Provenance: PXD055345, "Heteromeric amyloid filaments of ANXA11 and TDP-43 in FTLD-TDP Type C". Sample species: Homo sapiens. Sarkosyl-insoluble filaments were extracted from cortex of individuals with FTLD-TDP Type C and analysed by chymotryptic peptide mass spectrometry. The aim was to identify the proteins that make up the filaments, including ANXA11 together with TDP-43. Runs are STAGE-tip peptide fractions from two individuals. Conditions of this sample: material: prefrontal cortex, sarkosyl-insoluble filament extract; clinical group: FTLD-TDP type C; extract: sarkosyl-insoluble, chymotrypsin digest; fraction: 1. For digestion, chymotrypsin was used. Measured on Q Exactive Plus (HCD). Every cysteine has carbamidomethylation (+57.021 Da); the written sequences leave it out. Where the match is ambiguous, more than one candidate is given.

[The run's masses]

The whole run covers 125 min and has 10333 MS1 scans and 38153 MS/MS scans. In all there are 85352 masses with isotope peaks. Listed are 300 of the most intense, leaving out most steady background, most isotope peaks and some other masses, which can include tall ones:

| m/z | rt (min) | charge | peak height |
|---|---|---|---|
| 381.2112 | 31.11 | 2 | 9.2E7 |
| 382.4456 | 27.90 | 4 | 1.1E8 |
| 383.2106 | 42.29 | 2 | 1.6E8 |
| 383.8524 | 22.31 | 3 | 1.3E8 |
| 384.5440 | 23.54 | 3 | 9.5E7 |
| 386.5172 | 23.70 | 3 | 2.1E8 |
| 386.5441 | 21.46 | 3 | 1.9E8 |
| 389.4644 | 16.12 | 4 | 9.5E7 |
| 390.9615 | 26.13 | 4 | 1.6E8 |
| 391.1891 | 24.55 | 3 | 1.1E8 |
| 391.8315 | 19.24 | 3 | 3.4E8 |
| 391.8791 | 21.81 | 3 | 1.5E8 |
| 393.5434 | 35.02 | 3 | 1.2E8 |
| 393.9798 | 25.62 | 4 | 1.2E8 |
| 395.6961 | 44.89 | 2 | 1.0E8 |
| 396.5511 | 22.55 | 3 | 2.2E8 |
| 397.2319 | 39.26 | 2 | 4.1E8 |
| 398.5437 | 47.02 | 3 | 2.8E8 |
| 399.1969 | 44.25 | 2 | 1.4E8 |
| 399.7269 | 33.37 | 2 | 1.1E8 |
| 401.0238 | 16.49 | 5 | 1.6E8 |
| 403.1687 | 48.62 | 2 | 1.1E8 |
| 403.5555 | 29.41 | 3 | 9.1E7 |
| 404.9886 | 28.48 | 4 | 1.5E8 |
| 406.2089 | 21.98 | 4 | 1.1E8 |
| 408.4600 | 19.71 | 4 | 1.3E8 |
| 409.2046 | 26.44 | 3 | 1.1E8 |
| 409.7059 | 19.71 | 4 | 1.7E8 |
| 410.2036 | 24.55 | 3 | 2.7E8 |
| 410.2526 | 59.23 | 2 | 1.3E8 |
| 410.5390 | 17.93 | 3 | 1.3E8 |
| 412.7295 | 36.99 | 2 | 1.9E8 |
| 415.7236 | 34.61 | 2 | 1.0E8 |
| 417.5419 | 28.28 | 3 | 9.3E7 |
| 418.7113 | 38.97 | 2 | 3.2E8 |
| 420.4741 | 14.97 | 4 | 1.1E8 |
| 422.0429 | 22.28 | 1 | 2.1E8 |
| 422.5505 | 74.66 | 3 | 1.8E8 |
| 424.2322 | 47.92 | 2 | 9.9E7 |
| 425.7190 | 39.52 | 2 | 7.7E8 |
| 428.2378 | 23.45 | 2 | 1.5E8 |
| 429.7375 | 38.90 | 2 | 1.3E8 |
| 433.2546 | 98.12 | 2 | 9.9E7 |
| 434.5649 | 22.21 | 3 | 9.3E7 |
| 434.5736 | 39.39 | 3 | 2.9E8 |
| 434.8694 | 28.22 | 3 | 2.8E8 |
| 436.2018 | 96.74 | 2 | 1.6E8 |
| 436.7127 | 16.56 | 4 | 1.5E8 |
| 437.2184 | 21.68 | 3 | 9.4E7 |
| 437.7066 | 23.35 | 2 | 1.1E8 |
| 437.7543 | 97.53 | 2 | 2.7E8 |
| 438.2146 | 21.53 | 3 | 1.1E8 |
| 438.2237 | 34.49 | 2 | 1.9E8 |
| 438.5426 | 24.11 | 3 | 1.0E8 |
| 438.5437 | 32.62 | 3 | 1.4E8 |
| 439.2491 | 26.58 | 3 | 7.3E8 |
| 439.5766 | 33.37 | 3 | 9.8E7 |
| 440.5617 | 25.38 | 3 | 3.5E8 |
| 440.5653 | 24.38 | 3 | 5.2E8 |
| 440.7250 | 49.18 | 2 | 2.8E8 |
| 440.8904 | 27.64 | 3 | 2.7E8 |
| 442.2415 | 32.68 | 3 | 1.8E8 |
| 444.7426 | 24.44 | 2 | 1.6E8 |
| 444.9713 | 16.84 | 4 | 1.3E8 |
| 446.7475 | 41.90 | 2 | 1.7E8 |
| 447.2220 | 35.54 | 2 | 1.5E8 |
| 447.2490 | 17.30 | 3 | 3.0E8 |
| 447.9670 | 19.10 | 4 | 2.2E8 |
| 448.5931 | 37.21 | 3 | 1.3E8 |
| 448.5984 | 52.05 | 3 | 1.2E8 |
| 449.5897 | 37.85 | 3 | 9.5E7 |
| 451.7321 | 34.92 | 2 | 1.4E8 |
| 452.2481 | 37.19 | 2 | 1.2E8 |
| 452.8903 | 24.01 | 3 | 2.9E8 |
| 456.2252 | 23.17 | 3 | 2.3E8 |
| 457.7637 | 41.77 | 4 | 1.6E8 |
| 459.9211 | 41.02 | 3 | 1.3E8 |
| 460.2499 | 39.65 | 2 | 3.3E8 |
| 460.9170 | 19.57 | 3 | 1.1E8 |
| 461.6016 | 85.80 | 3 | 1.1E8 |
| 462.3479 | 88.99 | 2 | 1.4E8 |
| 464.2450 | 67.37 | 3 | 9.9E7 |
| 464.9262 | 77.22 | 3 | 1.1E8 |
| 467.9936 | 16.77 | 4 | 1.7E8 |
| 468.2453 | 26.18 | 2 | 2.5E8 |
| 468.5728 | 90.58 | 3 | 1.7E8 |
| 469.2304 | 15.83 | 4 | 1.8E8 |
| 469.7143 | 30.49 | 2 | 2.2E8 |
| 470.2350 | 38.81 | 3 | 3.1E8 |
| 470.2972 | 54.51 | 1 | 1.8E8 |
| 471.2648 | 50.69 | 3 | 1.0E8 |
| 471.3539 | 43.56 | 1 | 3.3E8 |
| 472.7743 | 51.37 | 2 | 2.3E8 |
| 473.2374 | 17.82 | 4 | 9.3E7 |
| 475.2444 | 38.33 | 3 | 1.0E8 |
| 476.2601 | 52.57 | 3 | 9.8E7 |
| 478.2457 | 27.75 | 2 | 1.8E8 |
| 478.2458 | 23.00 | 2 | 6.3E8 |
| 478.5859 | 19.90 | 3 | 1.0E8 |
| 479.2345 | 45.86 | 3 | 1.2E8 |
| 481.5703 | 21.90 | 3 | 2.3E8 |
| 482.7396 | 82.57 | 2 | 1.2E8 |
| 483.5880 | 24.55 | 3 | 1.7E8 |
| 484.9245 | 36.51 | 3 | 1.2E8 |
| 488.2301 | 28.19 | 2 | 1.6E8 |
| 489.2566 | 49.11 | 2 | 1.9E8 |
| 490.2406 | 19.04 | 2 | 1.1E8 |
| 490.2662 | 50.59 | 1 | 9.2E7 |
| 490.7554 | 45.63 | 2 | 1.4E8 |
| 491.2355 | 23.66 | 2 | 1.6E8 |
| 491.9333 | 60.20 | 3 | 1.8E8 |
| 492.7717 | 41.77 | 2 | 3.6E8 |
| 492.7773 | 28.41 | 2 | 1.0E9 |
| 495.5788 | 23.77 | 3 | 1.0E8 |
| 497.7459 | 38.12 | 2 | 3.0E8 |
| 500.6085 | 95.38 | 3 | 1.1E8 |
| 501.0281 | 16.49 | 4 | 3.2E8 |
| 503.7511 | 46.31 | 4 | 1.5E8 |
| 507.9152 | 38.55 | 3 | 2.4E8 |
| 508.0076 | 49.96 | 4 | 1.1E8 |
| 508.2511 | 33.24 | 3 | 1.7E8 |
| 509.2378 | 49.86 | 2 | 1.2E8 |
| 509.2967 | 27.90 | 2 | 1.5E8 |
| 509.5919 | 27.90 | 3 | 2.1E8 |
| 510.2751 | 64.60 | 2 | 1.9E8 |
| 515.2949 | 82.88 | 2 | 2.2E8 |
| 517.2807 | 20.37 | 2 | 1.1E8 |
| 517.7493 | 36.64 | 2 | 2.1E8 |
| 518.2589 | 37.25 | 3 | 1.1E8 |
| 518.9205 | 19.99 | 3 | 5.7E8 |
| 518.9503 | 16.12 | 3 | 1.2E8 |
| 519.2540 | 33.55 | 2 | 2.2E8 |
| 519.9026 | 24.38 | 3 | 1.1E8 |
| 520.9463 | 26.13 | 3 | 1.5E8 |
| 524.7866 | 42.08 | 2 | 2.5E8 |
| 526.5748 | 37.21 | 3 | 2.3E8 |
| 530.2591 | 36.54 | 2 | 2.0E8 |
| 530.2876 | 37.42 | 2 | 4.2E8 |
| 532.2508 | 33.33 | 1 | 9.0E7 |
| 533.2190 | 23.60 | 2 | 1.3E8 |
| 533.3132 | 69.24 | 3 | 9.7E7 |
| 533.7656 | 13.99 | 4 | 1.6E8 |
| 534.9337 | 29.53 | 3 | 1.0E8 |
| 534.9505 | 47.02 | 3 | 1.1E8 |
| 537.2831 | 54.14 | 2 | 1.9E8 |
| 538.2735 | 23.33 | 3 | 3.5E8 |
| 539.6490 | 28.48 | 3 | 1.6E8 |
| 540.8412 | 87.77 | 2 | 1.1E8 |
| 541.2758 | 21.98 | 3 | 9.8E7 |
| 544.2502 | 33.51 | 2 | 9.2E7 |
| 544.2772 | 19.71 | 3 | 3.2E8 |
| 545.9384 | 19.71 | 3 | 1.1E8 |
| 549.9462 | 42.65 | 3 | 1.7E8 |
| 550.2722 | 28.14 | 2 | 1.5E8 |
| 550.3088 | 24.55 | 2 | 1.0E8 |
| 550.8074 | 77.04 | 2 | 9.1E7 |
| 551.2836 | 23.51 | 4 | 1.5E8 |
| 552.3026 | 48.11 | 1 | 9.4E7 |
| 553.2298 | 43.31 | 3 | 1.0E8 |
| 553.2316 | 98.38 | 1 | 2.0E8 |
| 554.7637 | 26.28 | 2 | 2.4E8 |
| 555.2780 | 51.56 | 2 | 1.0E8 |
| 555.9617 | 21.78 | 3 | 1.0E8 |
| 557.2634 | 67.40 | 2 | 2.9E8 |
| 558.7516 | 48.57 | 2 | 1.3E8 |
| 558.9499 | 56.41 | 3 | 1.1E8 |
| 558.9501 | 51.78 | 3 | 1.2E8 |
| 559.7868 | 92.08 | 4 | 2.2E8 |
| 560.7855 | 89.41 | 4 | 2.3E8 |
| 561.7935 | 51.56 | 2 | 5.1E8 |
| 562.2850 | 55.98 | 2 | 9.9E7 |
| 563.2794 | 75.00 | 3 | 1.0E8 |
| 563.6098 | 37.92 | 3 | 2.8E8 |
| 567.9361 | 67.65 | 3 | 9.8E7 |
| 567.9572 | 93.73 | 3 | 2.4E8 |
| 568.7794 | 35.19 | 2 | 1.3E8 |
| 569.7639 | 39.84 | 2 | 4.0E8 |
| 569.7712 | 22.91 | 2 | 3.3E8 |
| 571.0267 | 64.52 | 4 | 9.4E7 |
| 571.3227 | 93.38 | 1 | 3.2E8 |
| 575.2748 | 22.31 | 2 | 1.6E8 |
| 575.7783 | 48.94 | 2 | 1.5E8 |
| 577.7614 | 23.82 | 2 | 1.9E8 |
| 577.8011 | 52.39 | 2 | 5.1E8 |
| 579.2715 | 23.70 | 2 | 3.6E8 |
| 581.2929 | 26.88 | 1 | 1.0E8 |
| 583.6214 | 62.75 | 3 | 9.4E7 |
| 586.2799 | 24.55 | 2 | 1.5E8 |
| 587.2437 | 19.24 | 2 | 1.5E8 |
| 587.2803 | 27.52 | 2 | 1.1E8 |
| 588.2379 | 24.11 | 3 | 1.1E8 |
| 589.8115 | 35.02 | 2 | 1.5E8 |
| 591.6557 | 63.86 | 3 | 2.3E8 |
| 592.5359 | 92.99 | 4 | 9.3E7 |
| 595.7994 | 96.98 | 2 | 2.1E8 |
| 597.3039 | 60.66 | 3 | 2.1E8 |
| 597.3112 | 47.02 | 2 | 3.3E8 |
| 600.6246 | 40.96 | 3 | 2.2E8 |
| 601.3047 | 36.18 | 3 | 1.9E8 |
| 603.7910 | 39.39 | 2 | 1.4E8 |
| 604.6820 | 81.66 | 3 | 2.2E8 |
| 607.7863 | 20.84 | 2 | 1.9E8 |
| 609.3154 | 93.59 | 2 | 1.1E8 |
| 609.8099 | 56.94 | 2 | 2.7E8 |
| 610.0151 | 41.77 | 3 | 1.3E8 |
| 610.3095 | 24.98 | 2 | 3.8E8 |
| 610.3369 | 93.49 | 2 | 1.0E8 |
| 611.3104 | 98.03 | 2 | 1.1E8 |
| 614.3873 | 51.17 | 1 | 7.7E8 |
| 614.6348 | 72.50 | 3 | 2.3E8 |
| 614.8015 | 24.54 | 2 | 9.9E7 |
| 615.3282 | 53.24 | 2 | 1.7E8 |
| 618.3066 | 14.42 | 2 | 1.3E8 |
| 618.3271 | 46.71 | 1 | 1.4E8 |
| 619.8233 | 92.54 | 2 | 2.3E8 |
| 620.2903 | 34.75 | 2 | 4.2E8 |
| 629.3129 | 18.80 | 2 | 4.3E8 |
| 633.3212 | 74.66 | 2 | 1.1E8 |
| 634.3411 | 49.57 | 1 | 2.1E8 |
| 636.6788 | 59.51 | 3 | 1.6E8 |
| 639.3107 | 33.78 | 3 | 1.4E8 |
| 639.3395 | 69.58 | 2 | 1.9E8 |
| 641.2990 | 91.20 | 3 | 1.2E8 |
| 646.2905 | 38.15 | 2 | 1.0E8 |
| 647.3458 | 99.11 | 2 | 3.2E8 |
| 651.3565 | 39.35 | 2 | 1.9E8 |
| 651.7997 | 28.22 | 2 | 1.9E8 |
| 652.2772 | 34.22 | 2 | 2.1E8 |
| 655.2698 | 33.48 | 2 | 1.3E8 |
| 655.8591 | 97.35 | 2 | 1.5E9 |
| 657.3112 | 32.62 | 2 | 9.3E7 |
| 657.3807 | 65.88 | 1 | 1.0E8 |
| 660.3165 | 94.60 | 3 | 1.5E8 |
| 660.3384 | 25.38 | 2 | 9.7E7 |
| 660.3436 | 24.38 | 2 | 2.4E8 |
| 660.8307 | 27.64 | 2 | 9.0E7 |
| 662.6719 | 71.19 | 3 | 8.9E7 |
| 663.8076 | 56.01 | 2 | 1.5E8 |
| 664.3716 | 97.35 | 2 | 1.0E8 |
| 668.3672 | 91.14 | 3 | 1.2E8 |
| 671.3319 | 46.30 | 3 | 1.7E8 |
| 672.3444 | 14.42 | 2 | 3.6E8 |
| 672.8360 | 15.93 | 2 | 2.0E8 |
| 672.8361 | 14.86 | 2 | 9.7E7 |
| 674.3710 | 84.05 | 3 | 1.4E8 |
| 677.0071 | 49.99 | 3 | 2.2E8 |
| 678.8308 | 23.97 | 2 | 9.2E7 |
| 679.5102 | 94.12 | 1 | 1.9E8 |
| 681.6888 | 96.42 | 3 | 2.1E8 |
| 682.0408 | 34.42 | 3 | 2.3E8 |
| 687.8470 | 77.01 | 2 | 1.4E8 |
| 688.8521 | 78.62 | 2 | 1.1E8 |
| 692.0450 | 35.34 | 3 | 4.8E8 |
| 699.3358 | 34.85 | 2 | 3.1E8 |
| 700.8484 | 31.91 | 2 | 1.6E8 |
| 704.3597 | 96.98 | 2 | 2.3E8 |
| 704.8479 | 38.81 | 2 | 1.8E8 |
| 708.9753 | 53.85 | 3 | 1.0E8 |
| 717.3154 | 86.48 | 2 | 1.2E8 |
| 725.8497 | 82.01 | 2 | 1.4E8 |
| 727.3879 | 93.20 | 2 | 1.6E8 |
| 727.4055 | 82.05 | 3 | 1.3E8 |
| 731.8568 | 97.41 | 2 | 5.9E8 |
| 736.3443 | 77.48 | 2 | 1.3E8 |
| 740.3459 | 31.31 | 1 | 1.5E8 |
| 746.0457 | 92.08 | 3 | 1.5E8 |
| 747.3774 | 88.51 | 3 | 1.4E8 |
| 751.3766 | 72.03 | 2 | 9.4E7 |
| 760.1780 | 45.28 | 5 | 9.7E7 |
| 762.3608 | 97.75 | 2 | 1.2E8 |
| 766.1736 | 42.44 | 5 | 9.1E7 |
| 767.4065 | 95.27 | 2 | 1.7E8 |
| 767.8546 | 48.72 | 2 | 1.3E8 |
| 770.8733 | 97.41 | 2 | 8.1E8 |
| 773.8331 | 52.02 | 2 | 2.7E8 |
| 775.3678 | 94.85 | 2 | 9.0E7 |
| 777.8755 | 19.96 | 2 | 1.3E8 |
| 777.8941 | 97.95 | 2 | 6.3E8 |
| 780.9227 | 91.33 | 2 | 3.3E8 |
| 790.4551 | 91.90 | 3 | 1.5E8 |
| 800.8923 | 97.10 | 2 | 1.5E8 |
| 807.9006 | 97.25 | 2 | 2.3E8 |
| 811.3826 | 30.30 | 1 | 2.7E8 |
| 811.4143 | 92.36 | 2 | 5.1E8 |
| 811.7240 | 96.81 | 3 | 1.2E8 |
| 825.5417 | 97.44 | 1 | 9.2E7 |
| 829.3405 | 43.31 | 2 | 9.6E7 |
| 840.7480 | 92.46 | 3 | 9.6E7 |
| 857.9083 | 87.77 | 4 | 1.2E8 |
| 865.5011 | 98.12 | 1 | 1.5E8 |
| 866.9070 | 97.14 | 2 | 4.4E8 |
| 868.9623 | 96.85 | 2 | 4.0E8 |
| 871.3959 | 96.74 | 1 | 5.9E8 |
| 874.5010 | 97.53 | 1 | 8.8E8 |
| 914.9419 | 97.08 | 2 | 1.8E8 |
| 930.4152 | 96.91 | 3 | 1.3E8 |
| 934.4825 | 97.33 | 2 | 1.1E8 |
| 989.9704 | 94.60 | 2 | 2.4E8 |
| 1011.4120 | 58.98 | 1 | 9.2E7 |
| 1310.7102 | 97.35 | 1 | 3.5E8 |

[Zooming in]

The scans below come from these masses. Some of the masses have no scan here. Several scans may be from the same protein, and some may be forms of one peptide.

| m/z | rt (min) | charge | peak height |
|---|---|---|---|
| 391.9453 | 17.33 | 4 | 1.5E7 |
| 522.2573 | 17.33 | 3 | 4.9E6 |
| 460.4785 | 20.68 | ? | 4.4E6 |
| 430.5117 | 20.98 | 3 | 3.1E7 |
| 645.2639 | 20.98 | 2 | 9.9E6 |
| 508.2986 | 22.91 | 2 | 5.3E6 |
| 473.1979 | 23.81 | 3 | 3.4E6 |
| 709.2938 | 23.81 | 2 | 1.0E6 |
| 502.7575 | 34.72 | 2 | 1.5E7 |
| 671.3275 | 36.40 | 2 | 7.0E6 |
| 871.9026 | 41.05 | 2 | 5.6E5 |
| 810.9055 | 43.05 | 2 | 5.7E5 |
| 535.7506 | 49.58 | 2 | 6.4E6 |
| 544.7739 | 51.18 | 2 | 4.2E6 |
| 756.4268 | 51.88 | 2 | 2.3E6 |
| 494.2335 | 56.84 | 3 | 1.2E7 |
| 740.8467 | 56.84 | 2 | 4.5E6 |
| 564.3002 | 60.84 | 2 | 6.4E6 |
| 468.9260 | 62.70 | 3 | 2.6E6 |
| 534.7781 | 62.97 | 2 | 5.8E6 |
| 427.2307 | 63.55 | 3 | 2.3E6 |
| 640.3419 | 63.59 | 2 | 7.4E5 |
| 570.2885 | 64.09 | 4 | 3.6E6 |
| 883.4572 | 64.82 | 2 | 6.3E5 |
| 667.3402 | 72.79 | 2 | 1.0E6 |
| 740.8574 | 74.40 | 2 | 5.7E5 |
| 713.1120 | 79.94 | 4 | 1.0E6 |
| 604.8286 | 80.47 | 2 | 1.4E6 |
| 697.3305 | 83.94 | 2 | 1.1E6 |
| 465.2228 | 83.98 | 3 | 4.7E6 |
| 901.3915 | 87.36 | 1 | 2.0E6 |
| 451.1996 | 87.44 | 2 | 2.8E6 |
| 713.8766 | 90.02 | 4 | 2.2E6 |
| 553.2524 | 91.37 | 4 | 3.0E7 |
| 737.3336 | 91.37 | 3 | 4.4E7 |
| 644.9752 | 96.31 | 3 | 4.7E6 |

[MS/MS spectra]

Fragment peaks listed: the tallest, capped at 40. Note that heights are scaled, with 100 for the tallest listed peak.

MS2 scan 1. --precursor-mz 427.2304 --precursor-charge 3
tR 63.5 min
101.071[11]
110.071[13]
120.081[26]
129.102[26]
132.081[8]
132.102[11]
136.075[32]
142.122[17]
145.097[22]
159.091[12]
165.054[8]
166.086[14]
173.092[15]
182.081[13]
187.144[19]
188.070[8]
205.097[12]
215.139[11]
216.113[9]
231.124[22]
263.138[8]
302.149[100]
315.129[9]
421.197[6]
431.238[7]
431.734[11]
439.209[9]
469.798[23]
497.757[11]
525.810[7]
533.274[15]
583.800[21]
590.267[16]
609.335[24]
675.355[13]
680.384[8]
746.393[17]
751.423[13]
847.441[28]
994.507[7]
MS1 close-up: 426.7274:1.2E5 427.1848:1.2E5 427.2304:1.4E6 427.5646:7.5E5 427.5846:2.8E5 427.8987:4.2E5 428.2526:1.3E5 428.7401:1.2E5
Proposed peptides:
1. ITADQALKHPW [99%]
What each peak is: y1+ = 205.097 | y2+ = 302.149 | y3+ = 439.209 | y5+ = 680.384 | y6+ = 751.423 | y8+ = 994.507 | y8++ = 497.757 | y9++ = 533.274 | y10++ = 583.800 | b2+ = 215.139 | y3-H2O+ = 421.197 | y7-NH3++ = 431.734 | a2+ = 187.144 | internal ADQ = 315.129 | imm Q = 101.071 | imm H = 110.071 | imm W = 159.091

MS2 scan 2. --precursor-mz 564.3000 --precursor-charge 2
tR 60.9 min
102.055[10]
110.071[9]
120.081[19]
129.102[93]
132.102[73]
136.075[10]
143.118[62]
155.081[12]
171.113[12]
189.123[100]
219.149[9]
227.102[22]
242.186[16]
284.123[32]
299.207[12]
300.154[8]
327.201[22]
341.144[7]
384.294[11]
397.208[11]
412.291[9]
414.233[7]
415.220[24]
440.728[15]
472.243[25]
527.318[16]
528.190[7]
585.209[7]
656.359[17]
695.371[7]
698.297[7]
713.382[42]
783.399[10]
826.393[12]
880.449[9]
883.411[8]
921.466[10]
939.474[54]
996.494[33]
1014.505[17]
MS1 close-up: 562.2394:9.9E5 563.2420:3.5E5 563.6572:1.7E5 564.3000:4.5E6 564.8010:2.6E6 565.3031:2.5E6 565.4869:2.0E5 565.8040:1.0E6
Proposed peptides:
1. IKGIDEGPEGL [99%]
What each peak is: y1+ = 132.102 | y2+ = 189.123 | y4+ = 415.220 | y5+ = 472.243 | y10+ = 1014.505 | b2+ = 242.186 | b3+ = 299.207 | b4+ = 412.291 | b5+ = 527.318 | b6+ = 656.359 | b7+ = 713.382 | b9+ = 939.474 | b10+ = 996.494 | y2-H2O+ = 171.113 | y3-H2O+ = 300.154 | y4-H2O+ = 397.208 | y7-H2O+ = 698.297 | b7-H2O+ = 695.371 | b9-H2O+ = 921.466 | a4+ = 384.294 | internal GP = 155.081 | internal PE = 227.102 | internal EGP = 284.123 | internal GPEG = 341.144 | internal KGID = 414.233 | imm E = 102.055

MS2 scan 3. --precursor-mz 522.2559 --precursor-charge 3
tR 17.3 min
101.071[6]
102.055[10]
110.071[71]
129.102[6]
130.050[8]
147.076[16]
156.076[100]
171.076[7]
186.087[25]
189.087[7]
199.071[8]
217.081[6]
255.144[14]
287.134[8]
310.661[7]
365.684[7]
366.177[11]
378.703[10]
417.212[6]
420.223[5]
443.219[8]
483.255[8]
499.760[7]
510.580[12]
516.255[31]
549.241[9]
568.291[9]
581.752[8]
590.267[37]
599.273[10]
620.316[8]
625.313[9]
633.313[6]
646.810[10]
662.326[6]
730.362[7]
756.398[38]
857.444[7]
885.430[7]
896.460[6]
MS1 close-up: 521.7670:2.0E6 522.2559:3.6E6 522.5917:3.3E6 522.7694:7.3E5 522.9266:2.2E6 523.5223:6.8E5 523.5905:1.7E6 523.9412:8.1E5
Proposed peptides:
1. ESVNHIHQHDIVH [99%]
What each peak is: y1+ = 156.076 | y2+ = 255.144 | y4+ = 483.255 | y5+ = 620.316 | y5++ = 310.661 | y7+ = 885.430 | y7++ = 443.219 | y8++ = 499.760 | y9++ = 568.291 | y10++ = 625.313 | y10+++ = 417.212 | b2+ = 217.081 | b10++ = 599.273 | y6-H2O+ = 730.362 | y6-H2O++ = 365.684 | y6-NH3++ = 366.177 | b2-H2O+ = 199.071 | b5-H2O+ = 549.241 | b6-H2O+ = 662.326 | b10-H2O++ = 590.267 | b11-H2O++ = 646.810 | a1+ = 102.055 | a2+ = 189.087 | p-H2O+++ = 516.255 | imm Q = 101.071 | imm H = 110.071

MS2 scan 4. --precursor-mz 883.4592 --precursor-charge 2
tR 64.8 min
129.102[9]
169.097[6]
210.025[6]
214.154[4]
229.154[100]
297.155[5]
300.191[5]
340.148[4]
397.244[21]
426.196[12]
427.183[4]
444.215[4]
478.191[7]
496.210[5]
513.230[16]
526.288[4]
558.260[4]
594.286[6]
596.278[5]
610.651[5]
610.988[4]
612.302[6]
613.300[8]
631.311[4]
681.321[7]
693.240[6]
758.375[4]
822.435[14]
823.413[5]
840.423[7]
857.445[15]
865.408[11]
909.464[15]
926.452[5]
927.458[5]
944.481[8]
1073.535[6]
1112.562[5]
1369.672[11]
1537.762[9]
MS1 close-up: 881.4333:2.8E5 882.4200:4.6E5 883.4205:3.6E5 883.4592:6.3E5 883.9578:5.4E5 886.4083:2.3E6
Proposed peptides:
1. SNNKNSLVSPAQEPAPL [99%]
What each peak is: y2+ = 229.154 | y3+ = 300.191 | y4+ = 397.244 | y5+ = 526.288 | y8+ = 822.435 | y9+ = 909.464 | b4+ = 444.215 | b5+ = 558.260 | b7+ = 758.375 | b8+ = 857.445 | b9+ = 944.481 | b11+ = 1112.562 | b13+ = 1369.672 | b15+ = 1537.762 | b8-NH3+ = 840.423 | b9-H2O+ = 926.452 | b9-NH3+ = 927.458 | b12-NH3++ = 612.302 | internal PA = 169.097 | internal PAQ = 297.155 | internal PAQE = 426.196 | internal PAQEPA = 594.286

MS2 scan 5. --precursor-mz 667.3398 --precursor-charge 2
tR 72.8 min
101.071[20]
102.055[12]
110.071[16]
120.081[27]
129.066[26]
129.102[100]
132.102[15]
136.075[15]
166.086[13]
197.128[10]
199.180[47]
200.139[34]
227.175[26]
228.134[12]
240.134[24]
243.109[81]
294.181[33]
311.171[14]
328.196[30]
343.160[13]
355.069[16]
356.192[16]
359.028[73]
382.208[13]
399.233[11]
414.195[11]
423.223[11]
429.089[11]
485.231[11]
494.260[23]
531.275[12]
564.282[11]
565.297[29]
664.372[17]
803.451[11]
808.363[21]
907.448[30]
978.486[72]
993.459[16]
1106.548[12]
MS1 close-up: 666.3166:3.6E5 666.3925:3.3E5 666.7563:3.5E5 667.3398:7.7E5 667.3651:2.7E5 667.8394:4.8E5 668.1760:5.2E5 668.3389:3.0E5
Proposed peptides:
1. GANIANEVAAEKF [99%]
What each peak is: y1+ = 166.086 | y2+ = 294.181 | y3+ = 423.223 | y4+ = 494.260 | y5+ = 565.297 | y8+ = 907.448 | y9+ = 978.486 | b2+ = 129.066 | b3+ = 243.109 | b4+ = 356.192 | a2+ = 101.071 | a4+ = 328.196 | internal NI-CO = 200.139 | internal NI = 228.134 | internal NEV = 343.160 | internal ANEV = 414.195 | imm E = 102.055 | imm F = 120.081

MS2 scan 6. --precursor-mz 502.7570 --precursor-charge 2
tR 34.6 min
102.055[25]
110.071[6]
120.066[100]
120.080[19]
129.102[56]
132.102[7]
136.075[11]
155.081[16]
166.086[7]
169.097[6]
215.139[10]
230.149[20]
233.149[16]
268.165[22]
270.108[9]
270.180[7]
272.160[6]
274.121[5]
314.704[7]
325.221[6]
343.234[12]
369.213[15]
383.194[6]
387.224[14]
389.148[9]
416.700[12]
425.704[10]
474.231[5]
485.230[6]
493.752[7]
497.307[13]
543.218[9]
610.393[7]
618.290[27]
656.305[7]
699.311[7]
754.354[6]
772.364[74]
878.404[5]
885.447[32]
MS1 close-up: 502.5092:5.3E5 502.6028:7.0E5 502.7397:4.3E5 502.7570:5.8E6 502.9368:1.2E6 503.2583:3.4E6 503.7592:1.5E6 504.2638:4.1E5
Proposed peptides:
1. TKICDPGLT [99%]
What each peak is: y1+ = 120.066 | y2+ = 233.149 | y4+ = 387.224 | b2+ = 230.149 | b3+ = 343.234 | b5+ = 618.290 | b7+ = 772.364 | b8+ = 885.447 | y1-H2O+ = 102.055 | y2-H2O+ = 215.139 | y3-H2O+ = 272.160 | y4-H2O+ = 369.213 | b3-H2O+ = 325.221 | b7-H2O+ = 754.354 | p-H2O++ = 493.752 | internal PG = 155.081 | internal PGL = 268.165 | internal DPG = 270.108 | internal IC = 274.121 | internal DPGL = 383.194 | internal ICD = 389.148

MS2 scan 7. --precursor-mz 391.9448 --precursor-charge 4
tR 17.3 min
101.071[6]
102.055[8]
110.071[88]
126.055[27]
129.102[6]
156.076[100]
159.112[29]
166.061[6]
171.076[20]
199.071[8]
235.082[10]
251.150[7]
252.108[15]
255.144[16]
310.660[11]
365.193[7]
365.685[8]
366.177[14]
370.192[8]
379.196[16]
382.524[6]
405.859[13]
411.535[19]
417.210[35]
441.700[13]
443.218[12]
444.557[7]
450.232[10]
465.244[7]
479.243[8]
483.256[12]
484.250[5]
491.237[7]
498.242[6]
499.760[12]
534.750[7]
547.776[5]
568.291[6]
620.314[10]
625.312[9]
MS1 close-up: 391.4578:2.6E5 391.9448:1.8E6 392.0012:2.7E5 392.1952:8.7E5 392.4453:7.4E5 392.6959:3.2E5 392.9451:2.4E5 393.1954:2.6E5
The same neutral mass as scan 3, in a different charge state and at about the same time. Shared peaks include that scan's y4+, y5+, y5++, y7++, y8++, y9++, y10++ and y10+++.
Proposed peptides:
1. ESVNHIHQHDIVH [99%]
What each peak is: y1+ = 156.076 | y2+ = 255.144 | y4+ = 483.256 | y5+ = 620.314 | y5++ = 310.660 | y7++ = 443.218 | y8++ = 499.760 | y9++ = 568.291 | y9+++ = 379.196 | y10++ = 625.312 | y10+++ = 417.210 | y11+++ = 450.232 | y12+++ = 479.243 | y4-H2O+ = 465.244 | y6-H2O++ = 365.685 | y6-NH3++ = 366.177 | b2-H2O+ = 199.071 | a1+ = 102.055 | internal HI = 251.150 | internal NH = 252.108 | internal NHI = 365.193 | imm Q = 101.071 | imm H = 110.071

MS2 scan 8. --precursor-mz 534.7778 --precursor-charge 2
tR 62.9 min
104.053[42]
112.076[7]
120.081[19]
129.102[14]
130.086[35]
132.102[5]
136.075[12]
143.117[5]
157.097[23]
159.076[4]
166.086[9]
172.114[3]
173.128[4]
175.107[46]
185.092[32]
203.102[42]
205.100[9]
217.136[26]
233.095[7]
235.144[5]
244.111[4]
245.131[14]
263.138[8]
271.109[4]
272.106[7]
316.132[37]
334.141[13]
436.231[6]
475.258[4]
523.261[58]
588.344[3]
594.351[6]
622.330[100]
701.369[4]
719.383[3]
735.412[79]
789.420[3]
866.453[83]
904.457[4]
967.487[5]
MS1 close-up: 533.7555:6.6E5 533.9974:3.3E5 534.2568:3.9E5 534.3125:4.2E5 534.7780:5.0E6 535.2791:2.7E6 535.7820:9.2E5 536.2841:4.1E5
Proposed peptides:
1. TTMLVSRNF [99%]
What each peak is: y1+ = 166.086 | y3+ = 436.231 | y4+ = 523.261 | y5+ = 622.330 | y6+ = 735.412 | y7+ = 866.453 | b2+ = 203.102 | b3+ = 334.141 | b7+ = 789.420 | b2-H2O+ = 185.092 | b3-H2O+ = 316.132 | a2+ = 175.107 | internal TM-CO = 205.100 | internal ML-CO = 217.136 | internal TM = 233.095 | internal ML = 245.131 | imm M = 104.053 | imm F = 120.081

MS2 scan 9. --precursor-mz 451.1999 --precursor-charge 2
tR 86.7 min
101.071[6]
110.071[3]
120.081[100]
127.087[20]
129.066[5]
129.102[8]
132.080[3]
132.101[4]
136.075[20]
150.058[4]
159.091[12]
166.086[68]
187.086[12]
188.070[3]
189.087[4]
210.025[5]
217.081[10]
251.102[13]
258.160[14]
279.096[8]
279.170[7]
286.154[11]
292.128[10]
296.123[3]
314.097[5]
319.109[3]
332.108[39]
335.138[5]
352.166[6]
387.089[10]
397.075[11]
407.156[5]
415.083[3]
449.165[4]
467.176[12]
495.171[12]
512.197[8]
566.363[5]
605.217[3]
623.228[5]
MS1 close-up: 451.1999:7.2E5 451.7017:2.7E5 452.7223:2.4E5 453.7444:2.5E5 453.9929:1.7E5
Proposed peptides:
1. TDDYQLF [99%]
What each peak is: y1+ = 166.086 | y2+ = 279.170 | b2+ = 217.081 | b3+ = 332.108 | b4+ = 495.171 | b5+ = 623.228 | b3-H2O+ = 314.097 | b5-H2O+ = 605.217 | a2+ = 189.087 | a4+ = 467.176 | internal DY-CO = 251.102 | internal DY = 279.096 | internal YQ = 292.128 | internal DYQ = 407.156 | imm Q = 101.071 | imm F = 120.081 | imm Y = 136.075

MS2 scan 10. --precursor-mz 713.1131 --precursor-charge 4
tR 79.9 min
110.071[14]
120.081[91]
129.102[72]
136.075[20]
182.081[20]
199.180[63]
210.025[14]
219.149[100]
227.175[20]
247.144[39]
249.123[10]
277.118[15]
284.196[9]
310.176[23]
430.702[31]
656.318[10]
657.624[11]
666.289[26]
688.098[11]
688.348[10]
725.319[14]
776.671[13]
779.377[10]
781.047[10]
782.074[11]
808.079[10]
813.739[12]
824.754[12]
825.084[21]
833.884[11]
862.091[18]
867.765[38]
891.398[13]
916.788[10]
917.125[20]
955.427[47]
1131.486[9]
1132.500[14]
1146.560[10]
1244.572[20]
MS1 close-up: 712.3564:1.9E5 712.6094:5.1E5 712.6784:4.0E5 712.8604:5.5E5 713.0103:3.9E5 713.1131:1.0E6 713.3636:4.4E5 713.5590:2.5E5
Proposed peptides:
1. VFEETVNGRKLTDIINNDHENVKY as its M+2 isotope [85%]
2. none of these [15%]
What each peak is: y1+ = 182.081 | y2+ = 310.176 | y9+ = 1132.500 | y21+++ = 824.754 | y22+++ = 867.765 | y23+++ = 916.788 | b2+ = 247.144 | b21+++ = 813.739 | a2+ = 219.149 | internal II-CO = 199.180 | internal II = 227.175 | internal FE-CO = 249.123 | internal FE = 277.118 | imm H = 110.071 | imm F = 120.081 | imm Y = 136.075 | y21+++ 13C = 825.084 | y23+++ 13C = 917.125

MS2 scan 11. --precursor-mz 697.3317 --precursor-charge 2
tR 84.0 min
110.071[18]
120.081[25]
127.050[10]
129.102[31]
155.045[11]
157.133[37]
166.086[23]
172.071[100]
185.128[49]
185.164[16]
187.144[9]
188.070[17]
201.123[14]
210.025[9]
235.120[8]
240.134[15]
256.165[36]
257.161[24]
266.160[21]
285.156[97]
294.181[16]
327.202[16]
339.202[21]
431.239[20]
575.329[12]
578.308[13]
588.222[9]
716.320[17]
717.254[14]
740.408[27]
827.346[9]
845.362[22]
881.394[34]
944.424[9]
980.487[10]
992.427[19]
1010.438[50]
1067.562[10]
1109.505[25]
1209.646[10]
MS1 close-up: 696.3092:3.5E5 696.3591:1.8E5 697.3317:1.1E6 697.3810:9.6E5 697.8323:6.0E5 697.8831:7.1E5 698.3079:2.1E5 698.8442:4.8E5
Proposed peptides:
1. GNLVEGMDFHKF [99%]
What each peak is: y1+ = 166.086 | y2+ = 294.181 | y3+ = 431.239 | y4+ = 578.308 | y7+ = 881.394 | y8+ = 1010.438 | y9+ = 1109.505 | b2+ = 172.071 | b3+ = 285.156 | y8-H2O+ = 992.427 | b2-NH3+ = 155.045 | a3+ = 257.161 | internal HK = 266.160 | internal NLV = 327.202 | imm H = 110.071 | imm F = 120.081

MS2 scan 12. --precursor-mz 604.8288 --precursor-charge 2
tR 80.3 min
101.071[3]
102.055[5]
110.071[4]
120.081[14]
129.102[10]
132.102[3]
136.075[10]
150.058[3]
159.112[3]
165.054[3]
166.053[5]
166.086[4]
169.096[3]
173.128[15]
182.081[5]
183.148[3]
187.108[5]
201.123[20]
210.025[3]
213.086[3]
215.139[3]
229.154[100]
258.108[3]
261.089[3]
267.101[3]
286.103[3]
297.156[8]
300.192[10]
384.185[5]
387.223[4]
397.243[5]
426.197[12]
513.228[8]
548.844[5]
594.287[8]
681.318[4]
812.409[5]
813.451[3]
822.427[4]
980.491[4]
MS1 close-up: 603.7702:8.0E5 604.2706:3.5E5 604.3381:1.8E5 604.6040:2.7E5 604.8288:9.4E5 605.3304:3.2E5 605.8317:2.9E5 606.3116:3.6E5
Relative to scan 4, this peptide measures about 557.26 Da lighter. The peaks in common include scan 4's y2+, y4+ and y8+. Shifted by that mass: that scan's b8+ to 300.192 (b3+ here), b9+ to 387.223 (b4+ here), b13+ to 812.409 (b8+ here).
Proposed peptides:
1. SLVSPAQEPAPL [99%]
What each peak is: y1+ = 132.102 | y2+ = 229.154 | y4+ = 397.243 | y8+ = 822.427 | b2+ = 201.123 | b3+ = 300.192 | b4+ = 387.223 | b8+ = 812.409 | a2+ = 173.128 | internal VS-CO = 159.112 | internal PA = 169.096 | internal VS = 187.108 | internal QE = 258.108 | internal PAQ = 297.156 | internal SPAQ = 384.185 | internal PAQE = 426.197 | internal PAQEPA = 594.287 | imm Q = 101.071 | imm E = 102.055

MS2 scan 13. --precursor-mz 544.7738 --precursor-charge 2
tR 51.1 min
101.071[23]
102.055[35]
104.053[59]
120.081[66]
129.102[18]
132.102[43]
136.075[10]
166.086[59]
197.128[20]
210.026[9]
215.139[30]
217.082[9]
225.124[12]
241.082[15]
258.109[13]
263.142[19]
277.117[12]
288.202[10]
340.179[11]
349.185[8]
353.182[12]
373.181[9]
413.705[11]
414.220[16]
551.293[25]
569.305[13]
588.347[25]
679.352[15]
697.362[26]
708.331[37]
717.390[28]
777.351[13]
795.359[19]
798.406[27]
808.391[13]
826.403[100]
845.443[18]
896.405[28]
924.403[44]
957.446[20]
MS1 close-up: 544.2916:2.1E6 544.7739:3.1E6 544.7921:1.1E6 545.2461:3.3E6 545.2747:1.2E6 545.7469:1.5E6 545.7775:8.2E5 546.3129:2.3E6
Proposed peptides:
1. ESRPVQEML [99%]
What each peak is: y1+ = 132.102 | y2+ = 263.142 | b2+ = 217.082 | b3+ = 373.181 | b5+ = 569.305 | b6+ = 697.362 | b6++ = 349.185 | b7+ = 826.403 | b7++ = 413.705 | b8+ = 957.446 | b5-H2O+ = 551.293 | b6-H2O+ = 679.352 | b6-H2O++ = 340.179 | b7-H2O+ = 808.391 | a1+ = 102.055 | a7+ = 798.406 | internal PV = 197.128 | internal QE = 258.109 | imm Q = 101.071 | imm M = 104.053

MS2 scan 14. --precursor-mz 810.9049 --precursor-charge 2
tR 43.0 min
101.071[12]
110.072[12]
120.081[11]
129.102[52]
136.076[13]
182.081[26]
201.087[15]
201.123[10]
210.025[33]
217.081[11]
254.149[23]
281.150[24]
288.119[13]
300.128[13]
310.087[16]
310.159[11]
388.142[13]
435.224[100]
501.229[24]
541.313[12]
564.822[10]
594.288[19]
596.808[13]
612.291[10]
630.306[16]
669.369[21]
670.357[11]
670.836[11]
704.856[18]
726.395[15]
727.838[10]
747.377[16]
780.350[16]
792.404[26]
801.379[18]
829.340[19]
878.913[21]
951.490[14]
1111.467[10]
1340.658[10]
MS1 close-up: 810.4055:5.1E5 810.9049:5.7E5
Proposed peptides:
1. NGQKLQGPQTSAEVY as its M+1 isotope [98%]
What each peak is: y1+ = 182.081 | y2+ = 281.150 | b3+ = 300.128 | b5+ = 541.313 | b6+ = 669.369 | b7+ = 726.395 | b9+ = 951.490 | y7-NH3+ = 780.350 | b12-H2O++ = 596.808 | internal SAE = 288.119 | imm Q = 101.071 | imm Y = 136.076

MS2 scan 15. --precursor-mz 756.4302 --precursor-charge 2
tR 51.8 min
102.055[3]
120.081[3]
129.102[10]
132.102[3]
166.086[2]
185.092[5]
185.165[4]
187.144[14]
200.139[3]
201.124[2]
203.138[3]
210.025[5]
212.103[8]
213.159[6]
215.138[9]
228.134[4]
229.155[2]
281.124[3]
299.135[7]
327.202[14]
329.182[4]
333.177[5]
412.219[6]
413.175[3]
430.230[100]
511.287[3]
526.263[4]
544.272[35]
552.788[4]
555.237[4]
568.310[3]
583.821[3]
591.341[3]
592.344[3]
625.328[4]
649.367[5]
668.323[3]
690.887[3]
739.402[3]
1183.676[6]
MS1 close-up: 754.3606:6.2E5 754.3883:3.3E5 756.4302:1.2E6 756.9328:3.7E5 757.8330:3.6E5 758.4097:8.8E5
Proposed peptides:
1. TINPAKRITADQAL [90%]
What each peak is: y1+ = 132.102 | y2+ = 203.138 | y11+ = 1183.676 | y11++ = 592.344 | y12++ = 649.367 | b2+ = 215.138 | b3+ = 329.182 | b11++ = 591.341 | b13++ = 690.887 | y11-NH3++ = 583.821 | a2+ = 187.144

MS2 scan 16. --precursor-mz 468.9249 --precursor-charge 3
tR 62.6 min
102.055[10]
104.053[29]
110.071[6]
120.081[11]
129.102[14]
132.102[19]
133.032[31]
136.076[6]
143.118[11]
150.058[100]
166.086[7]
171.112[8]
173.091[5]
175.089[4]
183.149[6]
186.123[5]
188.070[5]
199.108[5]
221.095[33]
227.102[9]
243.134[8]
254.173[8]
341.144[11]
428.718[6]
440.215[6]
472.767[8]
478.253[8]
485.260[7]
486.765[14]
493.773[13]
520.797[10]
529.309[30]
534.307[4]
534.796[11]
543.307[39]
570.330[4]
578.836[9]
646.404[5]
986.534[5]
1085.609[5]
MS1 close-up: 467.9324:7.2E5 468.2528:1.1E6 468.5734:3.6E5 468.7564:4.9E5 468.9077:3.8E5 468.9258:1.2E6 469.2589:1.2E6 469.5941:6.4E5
Proposed peptides:
1. LPGHKLPENVVAM [90%]
What each peak is: y1+ = 150.058 | y2+ = 221.095 | b6+ = 646.404 | b9+ = 986.534 | b9++ = 493.773 | b10+ = 1085.609 | b10++ = 543.307 | b9-NH3++ = 485.260 | b10-H2O++ = 534.307 | b10-NH3++ = 534.796 | a2+ = 183.149 | internal VA-CO = 143.118 | internal VA = 171.112 | internal PE-CO = 199.108 | internal PE = 227.102 | internal PEN = 341.144 | internal PENV = 440.215 | imm E = 102.055 | imm M = 104.053 | imm H = 110.071

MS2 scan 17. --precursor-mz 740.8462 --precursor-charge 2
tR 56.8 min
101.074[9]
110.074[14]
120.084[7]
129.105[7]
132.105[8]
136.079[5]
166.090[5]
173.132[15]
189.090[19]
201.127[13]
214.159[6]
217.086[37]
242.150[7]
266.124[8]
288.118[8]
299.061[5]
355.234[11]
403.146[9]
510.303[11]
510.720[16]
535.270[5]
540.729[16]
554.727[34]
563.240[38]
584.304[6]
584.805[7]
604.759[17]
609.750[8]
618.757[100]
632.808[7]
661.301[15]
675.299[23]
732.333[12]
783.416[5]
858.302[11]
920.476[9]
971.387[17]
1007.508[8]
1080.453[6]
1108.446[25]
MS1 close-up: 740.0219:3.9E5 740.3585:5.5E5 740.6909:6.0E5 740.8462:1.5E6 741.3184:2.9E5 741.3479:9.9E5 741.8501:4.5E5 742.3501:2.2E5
Proposed peptides:
1. SEADASHCIHQIL [99%]
What each peak is: y4+ = 510.303 | y6+ = 783.416 | y7+ = 920.476 | y8+ = 1007.508 | y11++ = 632.808 | b3+ = 288.118 | b4+ = 403.146 | b8+ = 858.302 | b9+ = 971.387 | b10+ = 1108.446 | b10++ = 554.727 | b11++ = 618.757 | b12++ = 675.299 | y3-H2O+ = 355.234 | b11-H2O++ = 609.750 | a10+ = 1080.453 | p-NH3++ = 732.333 | internal QI = 242.150 | internal HQ = 266.124

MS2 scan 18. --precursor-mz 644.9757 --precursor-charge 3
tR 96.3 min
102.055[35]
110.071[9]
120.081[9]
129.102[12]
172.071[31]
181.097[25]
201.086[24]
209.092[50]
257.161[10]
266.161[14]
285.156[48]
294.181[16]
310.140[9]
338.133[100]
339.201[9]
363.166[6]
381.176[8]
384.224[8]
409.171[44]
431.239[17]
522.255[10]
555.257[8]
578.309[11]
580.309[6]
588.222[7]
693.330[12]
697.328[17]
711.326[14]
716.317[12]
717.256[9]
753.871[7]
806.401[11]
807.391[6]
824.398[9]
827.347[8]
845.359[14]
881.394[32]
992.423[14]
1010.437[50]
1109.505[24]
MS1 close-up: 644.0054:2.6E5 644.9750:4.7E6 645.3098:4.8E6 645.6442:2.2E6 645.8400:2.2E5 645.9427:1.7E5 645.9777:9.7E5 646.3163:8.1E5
Compared with scan 11, this peptide measures about 539.26 Da heavier. Recurring here: that scan's y2+, y3+, y4+, y7+, y8+ and y9+. Shifted by that mass: that scan's b2+ to 711.326 (b7+ here).
Proposed peptides:
1. EPEALGNLVEGMDFHKF [99%]
What each peak is: y2+ = 294.181 | y3+ = 431.239 | y4+ = 578.309 | y5+ = 693.330 | y7+ = 881.394 | y8+ = 1010.437 | y9+ = 1109.505 | y9++ = 555.257 | y12++ = 697.328 | y13++ = 753.871 | b7+ = 711.326 | y8-H2O+ = 992.423 | b2-H2O+ = 209.092 | b3-H2O+ = 338.133 | b4-H2O+ = 409.171 | b5-H2O+ = 522.255 | b8-H2O+ = 806.401 | b8-NH3+ = 807.391 | a1+ = 102.055 | internal GN = 172.071 | internal EA = 201.086 | internal HK = 266.161 | internal LGN = 285.156 | internal GNLV = 384.224 | imm H = 110.071 | imm F = 120.081

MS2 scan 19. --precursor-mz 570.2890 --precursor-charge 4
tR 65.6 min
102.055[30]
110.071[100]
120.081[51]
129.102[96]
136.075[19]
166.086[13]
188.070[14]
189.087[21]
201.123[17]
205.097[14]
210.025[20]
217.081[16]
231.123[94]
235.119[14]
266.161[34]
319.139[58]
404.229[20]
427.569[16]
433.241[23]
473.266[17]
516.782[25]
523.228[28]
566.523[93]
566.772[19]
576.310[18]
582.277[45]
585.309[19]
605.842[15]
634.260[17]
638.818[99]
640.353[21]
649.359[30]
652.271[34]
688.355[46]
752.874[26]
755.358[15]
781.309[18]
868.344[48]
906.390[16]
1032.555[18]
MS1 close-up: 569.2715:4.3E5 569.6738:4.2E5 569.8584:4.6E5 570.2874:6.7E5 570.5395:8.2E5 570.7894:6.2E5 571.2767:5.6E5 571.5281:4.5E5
Proposed peptides:
1. KHPNIVRLHDSISEEGFHY [90%]
What each peak is: y2+ = 319.139 | y4+ = 523.228 | y5+ = 652.271 | y6+ = 781.309 | y7+ = 868.344 | b2+ = 266.161 | b10++ = 605.842 | b10+++ = 404.229 | b11++ = 649.359 | b11+++ = 433.241 | y5-H2O+ = 634.260 | b11-H2O++ = 640.353 | imm E = 102.055 | imm H = 110.071 | imm F = 120.081 | imm Y = 136.075

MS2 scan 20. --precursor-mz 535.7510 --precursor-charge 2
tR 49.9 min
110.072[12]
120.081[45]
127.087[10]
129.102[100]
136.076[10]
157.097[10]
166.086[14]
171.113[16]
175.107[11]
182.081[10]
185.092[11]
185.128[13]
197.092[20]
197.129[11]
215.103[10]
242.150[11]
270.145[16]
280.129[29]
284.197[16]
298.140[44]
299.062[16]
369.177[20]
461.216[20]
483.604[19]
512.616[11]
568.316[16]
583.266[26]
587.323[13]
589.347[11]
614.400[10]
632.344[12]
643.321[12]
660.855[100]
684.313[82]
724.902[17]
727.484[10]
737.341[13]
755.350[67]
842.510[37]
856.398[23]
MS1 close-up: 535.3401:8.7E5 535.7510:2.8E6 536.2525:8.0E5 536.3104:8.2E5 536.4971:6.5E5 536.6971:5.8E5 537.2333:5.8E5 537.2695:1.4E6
Proposed peptides:
1. [Acetyl]-ATTATCTRF [99%]
What each peak is: y1+ = 166.086 | y4+ = 583.266 | y5+ = 684.313 | y6+ = 755.350 | y7+ = 856.398 | b2+ = 215.103 | y6-H2O+ = 737.341 | b2-H2O+ = 197.092 | b3-H2O+ = 298.140 | b4-H2O+ = 369.177 | imm F = 120.081

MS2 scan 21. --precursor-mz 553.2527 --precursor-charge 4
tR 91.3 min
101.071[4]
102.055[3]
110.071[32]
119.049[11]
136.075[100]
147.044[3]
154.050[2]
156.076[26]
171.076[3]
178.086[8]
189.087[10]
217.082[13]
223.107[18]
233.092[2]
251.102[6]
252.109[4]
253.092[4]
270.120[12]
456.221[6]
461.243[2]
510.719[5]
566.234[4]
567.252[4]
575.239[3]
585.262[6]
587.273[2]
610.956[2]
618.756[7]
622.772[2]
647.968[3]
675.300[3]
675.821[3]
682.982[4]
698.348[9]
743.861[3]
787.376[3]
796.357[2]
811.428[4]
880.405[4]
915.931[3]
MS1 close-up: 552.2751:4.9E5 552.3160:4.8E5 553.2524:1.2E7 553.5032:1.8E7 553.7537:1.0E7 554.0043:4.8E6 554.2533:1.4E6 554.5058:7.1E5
Proposed peptides:
1. YSEADASHCIHQILESVNH [99%]
What each peak is: y1+ = 156.076 | y2+ = 270.120 | y4+ = 456.221 | y5+ = 585.262 | y6+ = 698.348 | y7+ = 811.428 | y12++ = 743.861 | y13++ = 787.376 | y15++ = 880.405 | y15+++ = 587.273 | y16++ = 915.931 | y16+++ = 610.956 | y18+++ = 682.982 | b2+ = 251.102 | y2-H2O+ = 252.109 | y2-NH3+ = 253.092 | y5-H2O+ = 567.252 | y8-H2O++ = 461.243 | b2-H2O+ = 233.092 | a2+ = 223.107 | internal SE-CO = 189.087 | internal SE = 217.082 | imm Q = 101.071 | imm E = 102.055 | imm H = 110.071 | imm Y = 136.075

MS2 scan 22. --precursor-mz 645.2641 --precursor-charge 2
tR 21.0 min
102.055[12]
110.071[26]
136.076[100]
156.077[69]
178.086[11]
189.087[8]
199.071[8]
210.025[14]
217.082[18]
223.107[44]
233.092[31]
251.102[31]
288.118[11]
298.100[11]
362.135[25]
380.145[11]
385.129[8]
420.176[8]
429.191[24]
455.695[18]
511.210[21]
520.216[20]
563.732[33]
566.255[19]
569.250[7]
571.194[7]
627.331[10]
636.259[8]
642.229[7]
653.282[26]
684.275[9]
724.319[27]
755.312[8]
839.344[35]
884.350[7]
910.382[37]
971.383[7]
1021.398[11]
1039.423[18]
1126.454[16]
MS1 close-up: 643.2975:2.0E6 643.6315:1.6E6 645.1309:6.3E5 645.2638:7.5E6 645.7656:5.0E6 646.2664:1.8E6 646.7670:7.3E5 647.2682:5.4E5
Compared with scan 21, the neutral mass is about 920.47 Da lighter. Recurring here: that scan's b2+ and y1+. Shifted by that mass, divided by the ion's charge: scan 21's y15++ to 420.176 (y7++ here), y16++ to 455.695 (y8++ here).
Proposed peptides:
1. YSEADASHCIH [99%]
What each peak is: y1+ = 156.077 | y3+ = 429.191 | y4+ = 566.255 | y5+ = 653.282 | y6+ = 724.319 | y7+ = 839.344 | y7++ = 420.176 | y8+ = 910.382 | y8++ = 455.695 | y9+ = 1039.423 | y9++ = 520.216 | y10+ = 1126.454 | y10++ = 563.732 | b2+ = 251.102 | b3+ = 380.145 | y9-H2O++ = 511.210 | b2-H2O+ = 233.092 | b3-H2O+ = 362.135 | a2+ = 223.107 | p-H2O++ = 636.259 | internal SE-CO = 189.087 | internal SE-H2O = 199.071 | internal SE = 217.082 | internal SEA = 288.118 | internal SHC = 385.129 | imm E = 102.055 | imm H = 110.071 | imm Y = 136.076

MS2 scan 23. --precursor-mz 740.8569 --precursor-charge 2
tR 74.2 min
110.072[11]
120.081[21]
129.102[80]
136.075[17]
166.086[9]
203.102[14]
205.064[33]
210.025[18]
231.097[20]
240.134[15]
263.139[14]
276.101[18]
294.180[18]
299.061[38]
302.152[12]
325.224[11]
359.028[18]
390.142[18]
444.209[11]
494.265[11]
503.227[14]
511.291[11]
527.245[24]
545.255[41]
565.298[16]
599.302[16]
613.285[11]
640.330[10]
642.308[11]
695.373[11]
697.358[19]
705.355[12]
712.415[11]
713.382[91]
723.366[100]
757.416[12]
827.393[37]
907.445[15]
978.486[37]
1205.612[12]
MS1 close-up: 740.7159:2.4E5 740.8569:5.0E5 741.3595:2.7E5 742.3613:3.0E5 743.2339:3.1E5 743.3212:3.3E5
Compared with scan 5, this peptide measures about 147.03 Da heavier. The peaks in common include that scan's y1+, y2+, y4+, y5+, y8+ and y9+. Shifted by that mass: that scan's b2+ to 276.101 (b3+ here), b3+ to 390.142 (b4+ here), b4+ to 503.227 (b5+ here).
Proposed peptides:
1. M[Oxidation]GANIANEVAAEKF [99%]
What each peak is: y1+ = 166.086 | y2+ = 294.180 | y4+ = 494.265 | y5+ = 565.298 | y8+ = 907.445 | y9+ = 978.486 | y11+ = 1205.612 | b2+ = 205.064 | b3+ = 276.101 | b4+ = 390.142 | b5+ = 503.227 | imm F = 120.081

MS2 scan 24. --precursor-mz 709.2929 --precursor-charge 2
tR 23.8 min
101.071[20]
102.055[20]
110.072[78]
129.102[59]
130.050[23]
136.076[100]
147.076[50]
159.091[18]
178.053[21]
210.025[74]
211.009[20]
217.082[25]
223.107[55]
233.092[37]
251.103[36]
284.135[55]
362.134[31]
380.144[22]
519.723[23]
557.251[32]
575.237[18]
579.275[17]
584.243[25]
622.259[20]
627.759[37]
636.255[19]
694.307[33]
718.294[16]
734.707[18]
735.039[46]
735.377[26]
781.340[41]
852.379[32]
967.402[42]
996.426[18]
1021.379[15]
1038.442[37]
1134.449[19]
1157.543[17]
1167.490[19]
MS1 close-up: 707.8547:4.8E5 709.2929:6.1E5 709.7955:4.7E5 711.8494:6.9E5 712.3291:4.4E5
Against scan 22, the neutral mass is about 128.06 Da heavier. Shared peaks include scan 22's b2+ and b3+. Moved by the same mass: scan 22's y1+ to 284.135 (y2+ here), y3+ to 557.251 (y4+ here), y4+ to 694.307 (y5+ here), y5+ to 781.340 (y6+ here), y6+ to 852.379 (y7+ here).
Proposed peptides:
1. YSEADASHCIHQ [99%]
What each peak is: y1+ = 147.076 | y2+ = 284.135 | y4+ = 557.251 | y5+ = 694.307 | y6+ = 781.340 | y7+ = 852.379 | y8+ = 967.402 | y9+ = 1038.442 | y9++ = 519.723 | y10+ = 1167.490 | y10++ = 584.243 | y11++ = 627.759 | b2+ = 251.103 | b3+ = 380.144 | b9+ = 1021.379 | b10+ = 1134.449 | b11++ = 636.255 | y1-NH3+ = 130.050 | y10-H2O++ = 575.237 | b2-H2O+ = 233.092 | b3-H2O+ = 362.134 | a2+ = 223.107 | internal SE = 217.082 | imm Q = 101.071 | imm E = 102.055 | imm H = 110.072 | imm Y = 136.076

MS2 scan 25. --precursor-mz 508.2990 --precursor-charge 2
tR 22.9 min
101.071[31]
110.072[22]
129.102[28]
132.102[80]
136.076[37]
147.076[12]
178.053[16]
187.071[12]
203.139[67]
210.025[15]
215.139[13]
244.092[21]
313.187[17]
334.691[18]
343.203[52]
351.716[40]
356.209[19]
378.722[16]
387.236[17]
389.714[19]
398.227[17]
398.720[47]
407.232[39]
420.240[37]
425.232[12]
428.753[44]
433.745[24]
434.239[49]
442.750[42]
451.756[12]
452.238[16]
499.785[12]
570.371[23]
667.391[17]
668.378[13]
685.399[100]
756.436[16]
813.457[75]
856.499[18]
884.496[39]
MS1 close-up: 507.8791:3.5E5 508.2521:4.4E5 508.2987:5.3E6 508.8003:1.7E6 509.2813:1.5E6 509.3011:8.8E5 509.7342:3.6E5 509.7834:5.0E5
Compared with scan 15, the neutral mass is about 496.26 Da lighter. Shared peaks include that scan's y1+ and y2+. Shifted by that mass, divided by the ion's charge: that scan's b11++ to 343.203 (b6++ here), b13++ to 442.750 (b8++ here).
Proposed peptides:
1. KRITADQAL [99%]
What each peak is: y1+ = 132.102 | y2+ = 203.139 | b5+ = 570.371 | b6+ = 685.399 | b6++ = 343.203 | b7+ = 813.457 | b7++ = 407.232 | b8+ = 884.496 | b8++ = 442.750 | y3-H2O+ = 313.187 | b6-H2O+ = 667.391 | b6-NH3+ = 668.378 | b6-NH3++ = 334.691 | b7-H2O++ = 398.227 | b7-NH3++ = 398.720 | b8-H2O++ = 433.745 | b8-NH3++ = 434.239 | a8+ = 856.499 | p-NH3++ = 499.785 | internal AD = 187.071 | internal IT = 215.139 | internal DQ = 244.092 | imm Q = 101.071

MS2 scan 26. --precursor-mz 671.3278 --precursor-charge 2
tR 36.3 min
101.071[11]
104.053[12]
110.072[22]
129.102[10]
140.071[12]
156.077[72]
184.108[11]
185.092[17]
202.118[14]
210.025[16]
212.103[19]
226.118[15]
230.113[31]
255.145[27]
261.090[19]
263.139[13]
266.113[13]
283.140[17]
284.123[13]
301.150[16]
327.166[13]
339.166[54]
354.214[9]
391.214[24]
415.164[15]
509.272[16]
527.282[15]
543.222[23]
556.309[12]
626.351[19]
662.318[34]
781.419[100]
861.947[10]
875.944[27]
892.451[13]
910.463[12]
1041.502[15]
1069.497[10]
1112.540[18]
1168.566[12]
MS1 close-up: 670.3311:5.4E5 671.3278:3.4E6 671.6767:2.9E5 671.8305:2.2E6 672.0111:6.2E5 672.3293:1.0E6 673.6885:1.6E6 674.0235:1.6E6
Proposed peptides:
1. QTAMEPQTTVVH [99%]
What each peak is: y1+ = 156.077 | y2+ = 255.145 | y3+ = 354.214 | y5+ = 556.309 | y7+ = 781.419 | y7++ = 391.214 | y8+ = 910.463 | y9+ = 1041.502 | y10+ = 1112.540 | b2+ = 230.113 | b3+ = 301.150 | y8-H2O+ = 892.451 | b2-H2O+ = 212.103 | b3-H2O+ = 283.140 | b3-NH3+ = 284.123 | b4-NH3+ = 415.164 | b5-H2O+ = 543.222 | b10-H2O+ = 1069.497 | b11-H2O+ = 1168.566 | a1+ = 101.071 | a2+ = 202.118 | p-H2O++ = 662.318 | internal PQ = 226.118 | internal ME = 261.090 | internal PQT = 327.166 | internal PQTTV = 527.282 | internal PQTTVV = 626.351 | imm M = 104.053 | imm H = 110.072

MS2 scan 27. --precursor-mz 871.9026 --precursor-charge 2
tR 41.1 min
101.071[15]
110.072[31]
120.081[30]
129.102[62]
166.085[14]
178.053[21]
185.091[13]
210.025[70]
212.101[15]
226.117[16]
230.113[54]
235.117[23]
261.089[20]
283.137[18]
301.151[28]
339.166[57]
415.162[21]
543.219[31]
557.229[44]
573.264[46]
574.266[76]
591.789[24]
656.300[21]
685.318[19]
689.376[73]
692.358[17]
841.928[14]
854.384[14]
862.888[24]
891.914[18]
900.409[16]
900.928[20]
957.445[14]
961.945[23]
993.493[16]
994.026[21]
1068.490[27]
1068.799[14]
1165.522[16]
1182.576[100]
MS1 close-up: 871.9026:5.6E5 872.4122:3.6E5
Compared with scan 26, this peptide measures about 401.15 Da heavier. Recurring here: scan 26's b2+ and b3+. Moved by the same mass, divided by the ion's charge: that scan's y1+ to 557.229 (y5+ here), y2+ to 656.300 (y6+ here), y7+ to 1182.576 (y11+ here), y7++ to 591.789 (y11++ here).
Proposed peptides:
1. QTAMEPQTTVVHNATD [90%]
What each peak is: y5+ = 557.229 | y6+ = 656.300 | y11+ = 1182.576 | y11++ = 591.789 | b2+ = 230.113 | b3+ = 301.151 | y10-NH3+ = 1068.490 | b2-H2O+ = 212.101 | b3-H2O+ = 283.137 | b4-NH3+ = 415.162 | b5-H2O+ = 543.219 | a1+ = 101.071 | p-H2O++ = 862.888 | imm H = 110.072

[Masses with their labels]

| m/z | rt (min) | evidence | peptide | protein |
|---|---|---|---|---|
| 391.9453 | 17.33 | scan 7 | ESVNHIHQHDIVH | CAMK2G |
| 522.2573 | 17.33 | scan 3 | ESVNHIHQHDIVH | CAMK2G |
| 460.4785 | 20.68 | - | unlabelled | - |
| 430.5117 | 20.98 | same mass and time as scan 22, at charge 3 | YSEADASHCIH | CAMK2G |
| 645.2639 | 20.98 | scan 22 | YSEADASHCIH | CAMK2G |
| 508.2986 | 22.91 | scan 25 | KRITADQAL | CAMK2G |
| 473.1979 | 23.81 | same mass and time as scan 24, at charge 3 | YSEADASHCIHQ | CAMK2G |
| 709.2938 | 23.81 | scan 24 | YSEADASHCIHQ | CAMK2G |
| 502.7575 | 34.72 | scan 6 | TKICDPGLT | CAMK2G (or a close relative) |
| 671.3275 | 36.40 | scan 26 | QTAMEPQTTVVH | CAMK2G |
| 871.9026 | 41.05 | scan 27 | QTAMEPQTTVVHNATD | CAMK2G |
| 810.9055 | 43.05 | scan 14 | NGQKLQGPQTSAEVY as its M+1 isotope | GPD1L |
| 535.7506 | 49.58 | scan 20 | [Acetyl]-ATTATCTRF | CAMK2G |
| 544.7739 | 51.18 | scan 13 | ESRPVQEML | GPD1L |
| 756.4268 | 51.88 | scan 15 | TINPAKRITADQAL | CAMK2G |
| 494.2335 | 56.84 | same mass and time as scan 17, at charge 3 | SEADASHCIHQIL | CAMK2G |
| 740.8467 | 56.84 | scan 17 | SEADASHCIHQIL | CAMK2G |
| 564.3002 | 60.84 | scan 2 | IKGIDEGPEGL | GPD1L |
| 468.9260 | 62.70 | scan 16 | LPGHKLPENVVAM | GPD1L |
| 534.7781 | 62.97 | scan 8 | TTMLVSRNF | CAMK2G |
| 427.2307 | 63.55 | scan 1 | ITADQALKHPW | CAMK2G |
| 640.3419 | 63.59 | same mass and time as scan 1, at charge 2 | ITADQALKHPW | CAMK2G |
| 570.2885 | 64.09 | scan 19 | KHPNIVRLHDSISEEGFHY | CAMK2G (or a close relative) |
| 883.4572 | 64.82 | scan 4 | SNNKNSLVSPAQEPAPL | CAMK2G |
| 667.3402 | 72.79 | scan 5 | GANIANEVAAEKF | GPD1L |
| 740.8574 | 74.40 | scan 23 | M[Oxidation]GANIANEVAAEKF | GPD1L |
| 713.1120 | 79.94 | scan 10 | VFEETVNGRKLTDIINNDHENVKY as its M+2 isotope | GPD1L |
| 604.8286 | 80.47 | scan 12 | SLVSPAQEPAPL | CAMK2G |
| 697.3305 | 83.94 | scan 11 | GNLVEGMDFHKF | CAMK2G |
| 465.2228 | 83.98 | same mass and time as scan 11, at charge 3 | GNLVEGMDFHKF | CAMK2G |
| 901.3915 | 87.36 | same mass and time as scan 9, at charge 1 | TDDYQLF | CAMK2G |
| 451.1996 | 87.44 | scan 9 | TDDYQLF | CAMK2G |
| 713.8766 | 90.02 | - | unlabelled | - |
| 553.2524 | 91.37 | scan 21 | YSEADASHCIHQILESVNH | CAMK2G |
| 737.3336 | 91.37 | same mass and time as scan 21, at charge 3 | YSEADASHCIHQILESVNH | CAMK2G |
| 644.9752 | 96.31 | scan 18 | EPEALGNLVEGMDFHKF | CAMK2G |

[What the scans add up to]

- Scans 1, 3, 4, 6, 7, 8, 9, 11, 12, 15, 17, 18, 19, 20, 21, 22, 24, 25, 26 and 27: 19 peptides of Calcium/calmodulin-dependent protein kinase type II subunit gamma (CAMK2G, Q13555). These scans cover residues 2-17, 69-87, 108-134, 254-271, 306-314, 344-376, 450-458 and 461-477 of its 558 residues. 2 of the peptides could also come from a close relative.
- Scans 2, 5, 10, 13, 14, 16 and 23: 7 peptides of Glycerol-3-phosphate dehydrogenase 1-like protein (GPD1L, Q8N335). These scans cover residues 42-78, 121-131, 150-163, 295-309 and 333-341 of its 351 residues.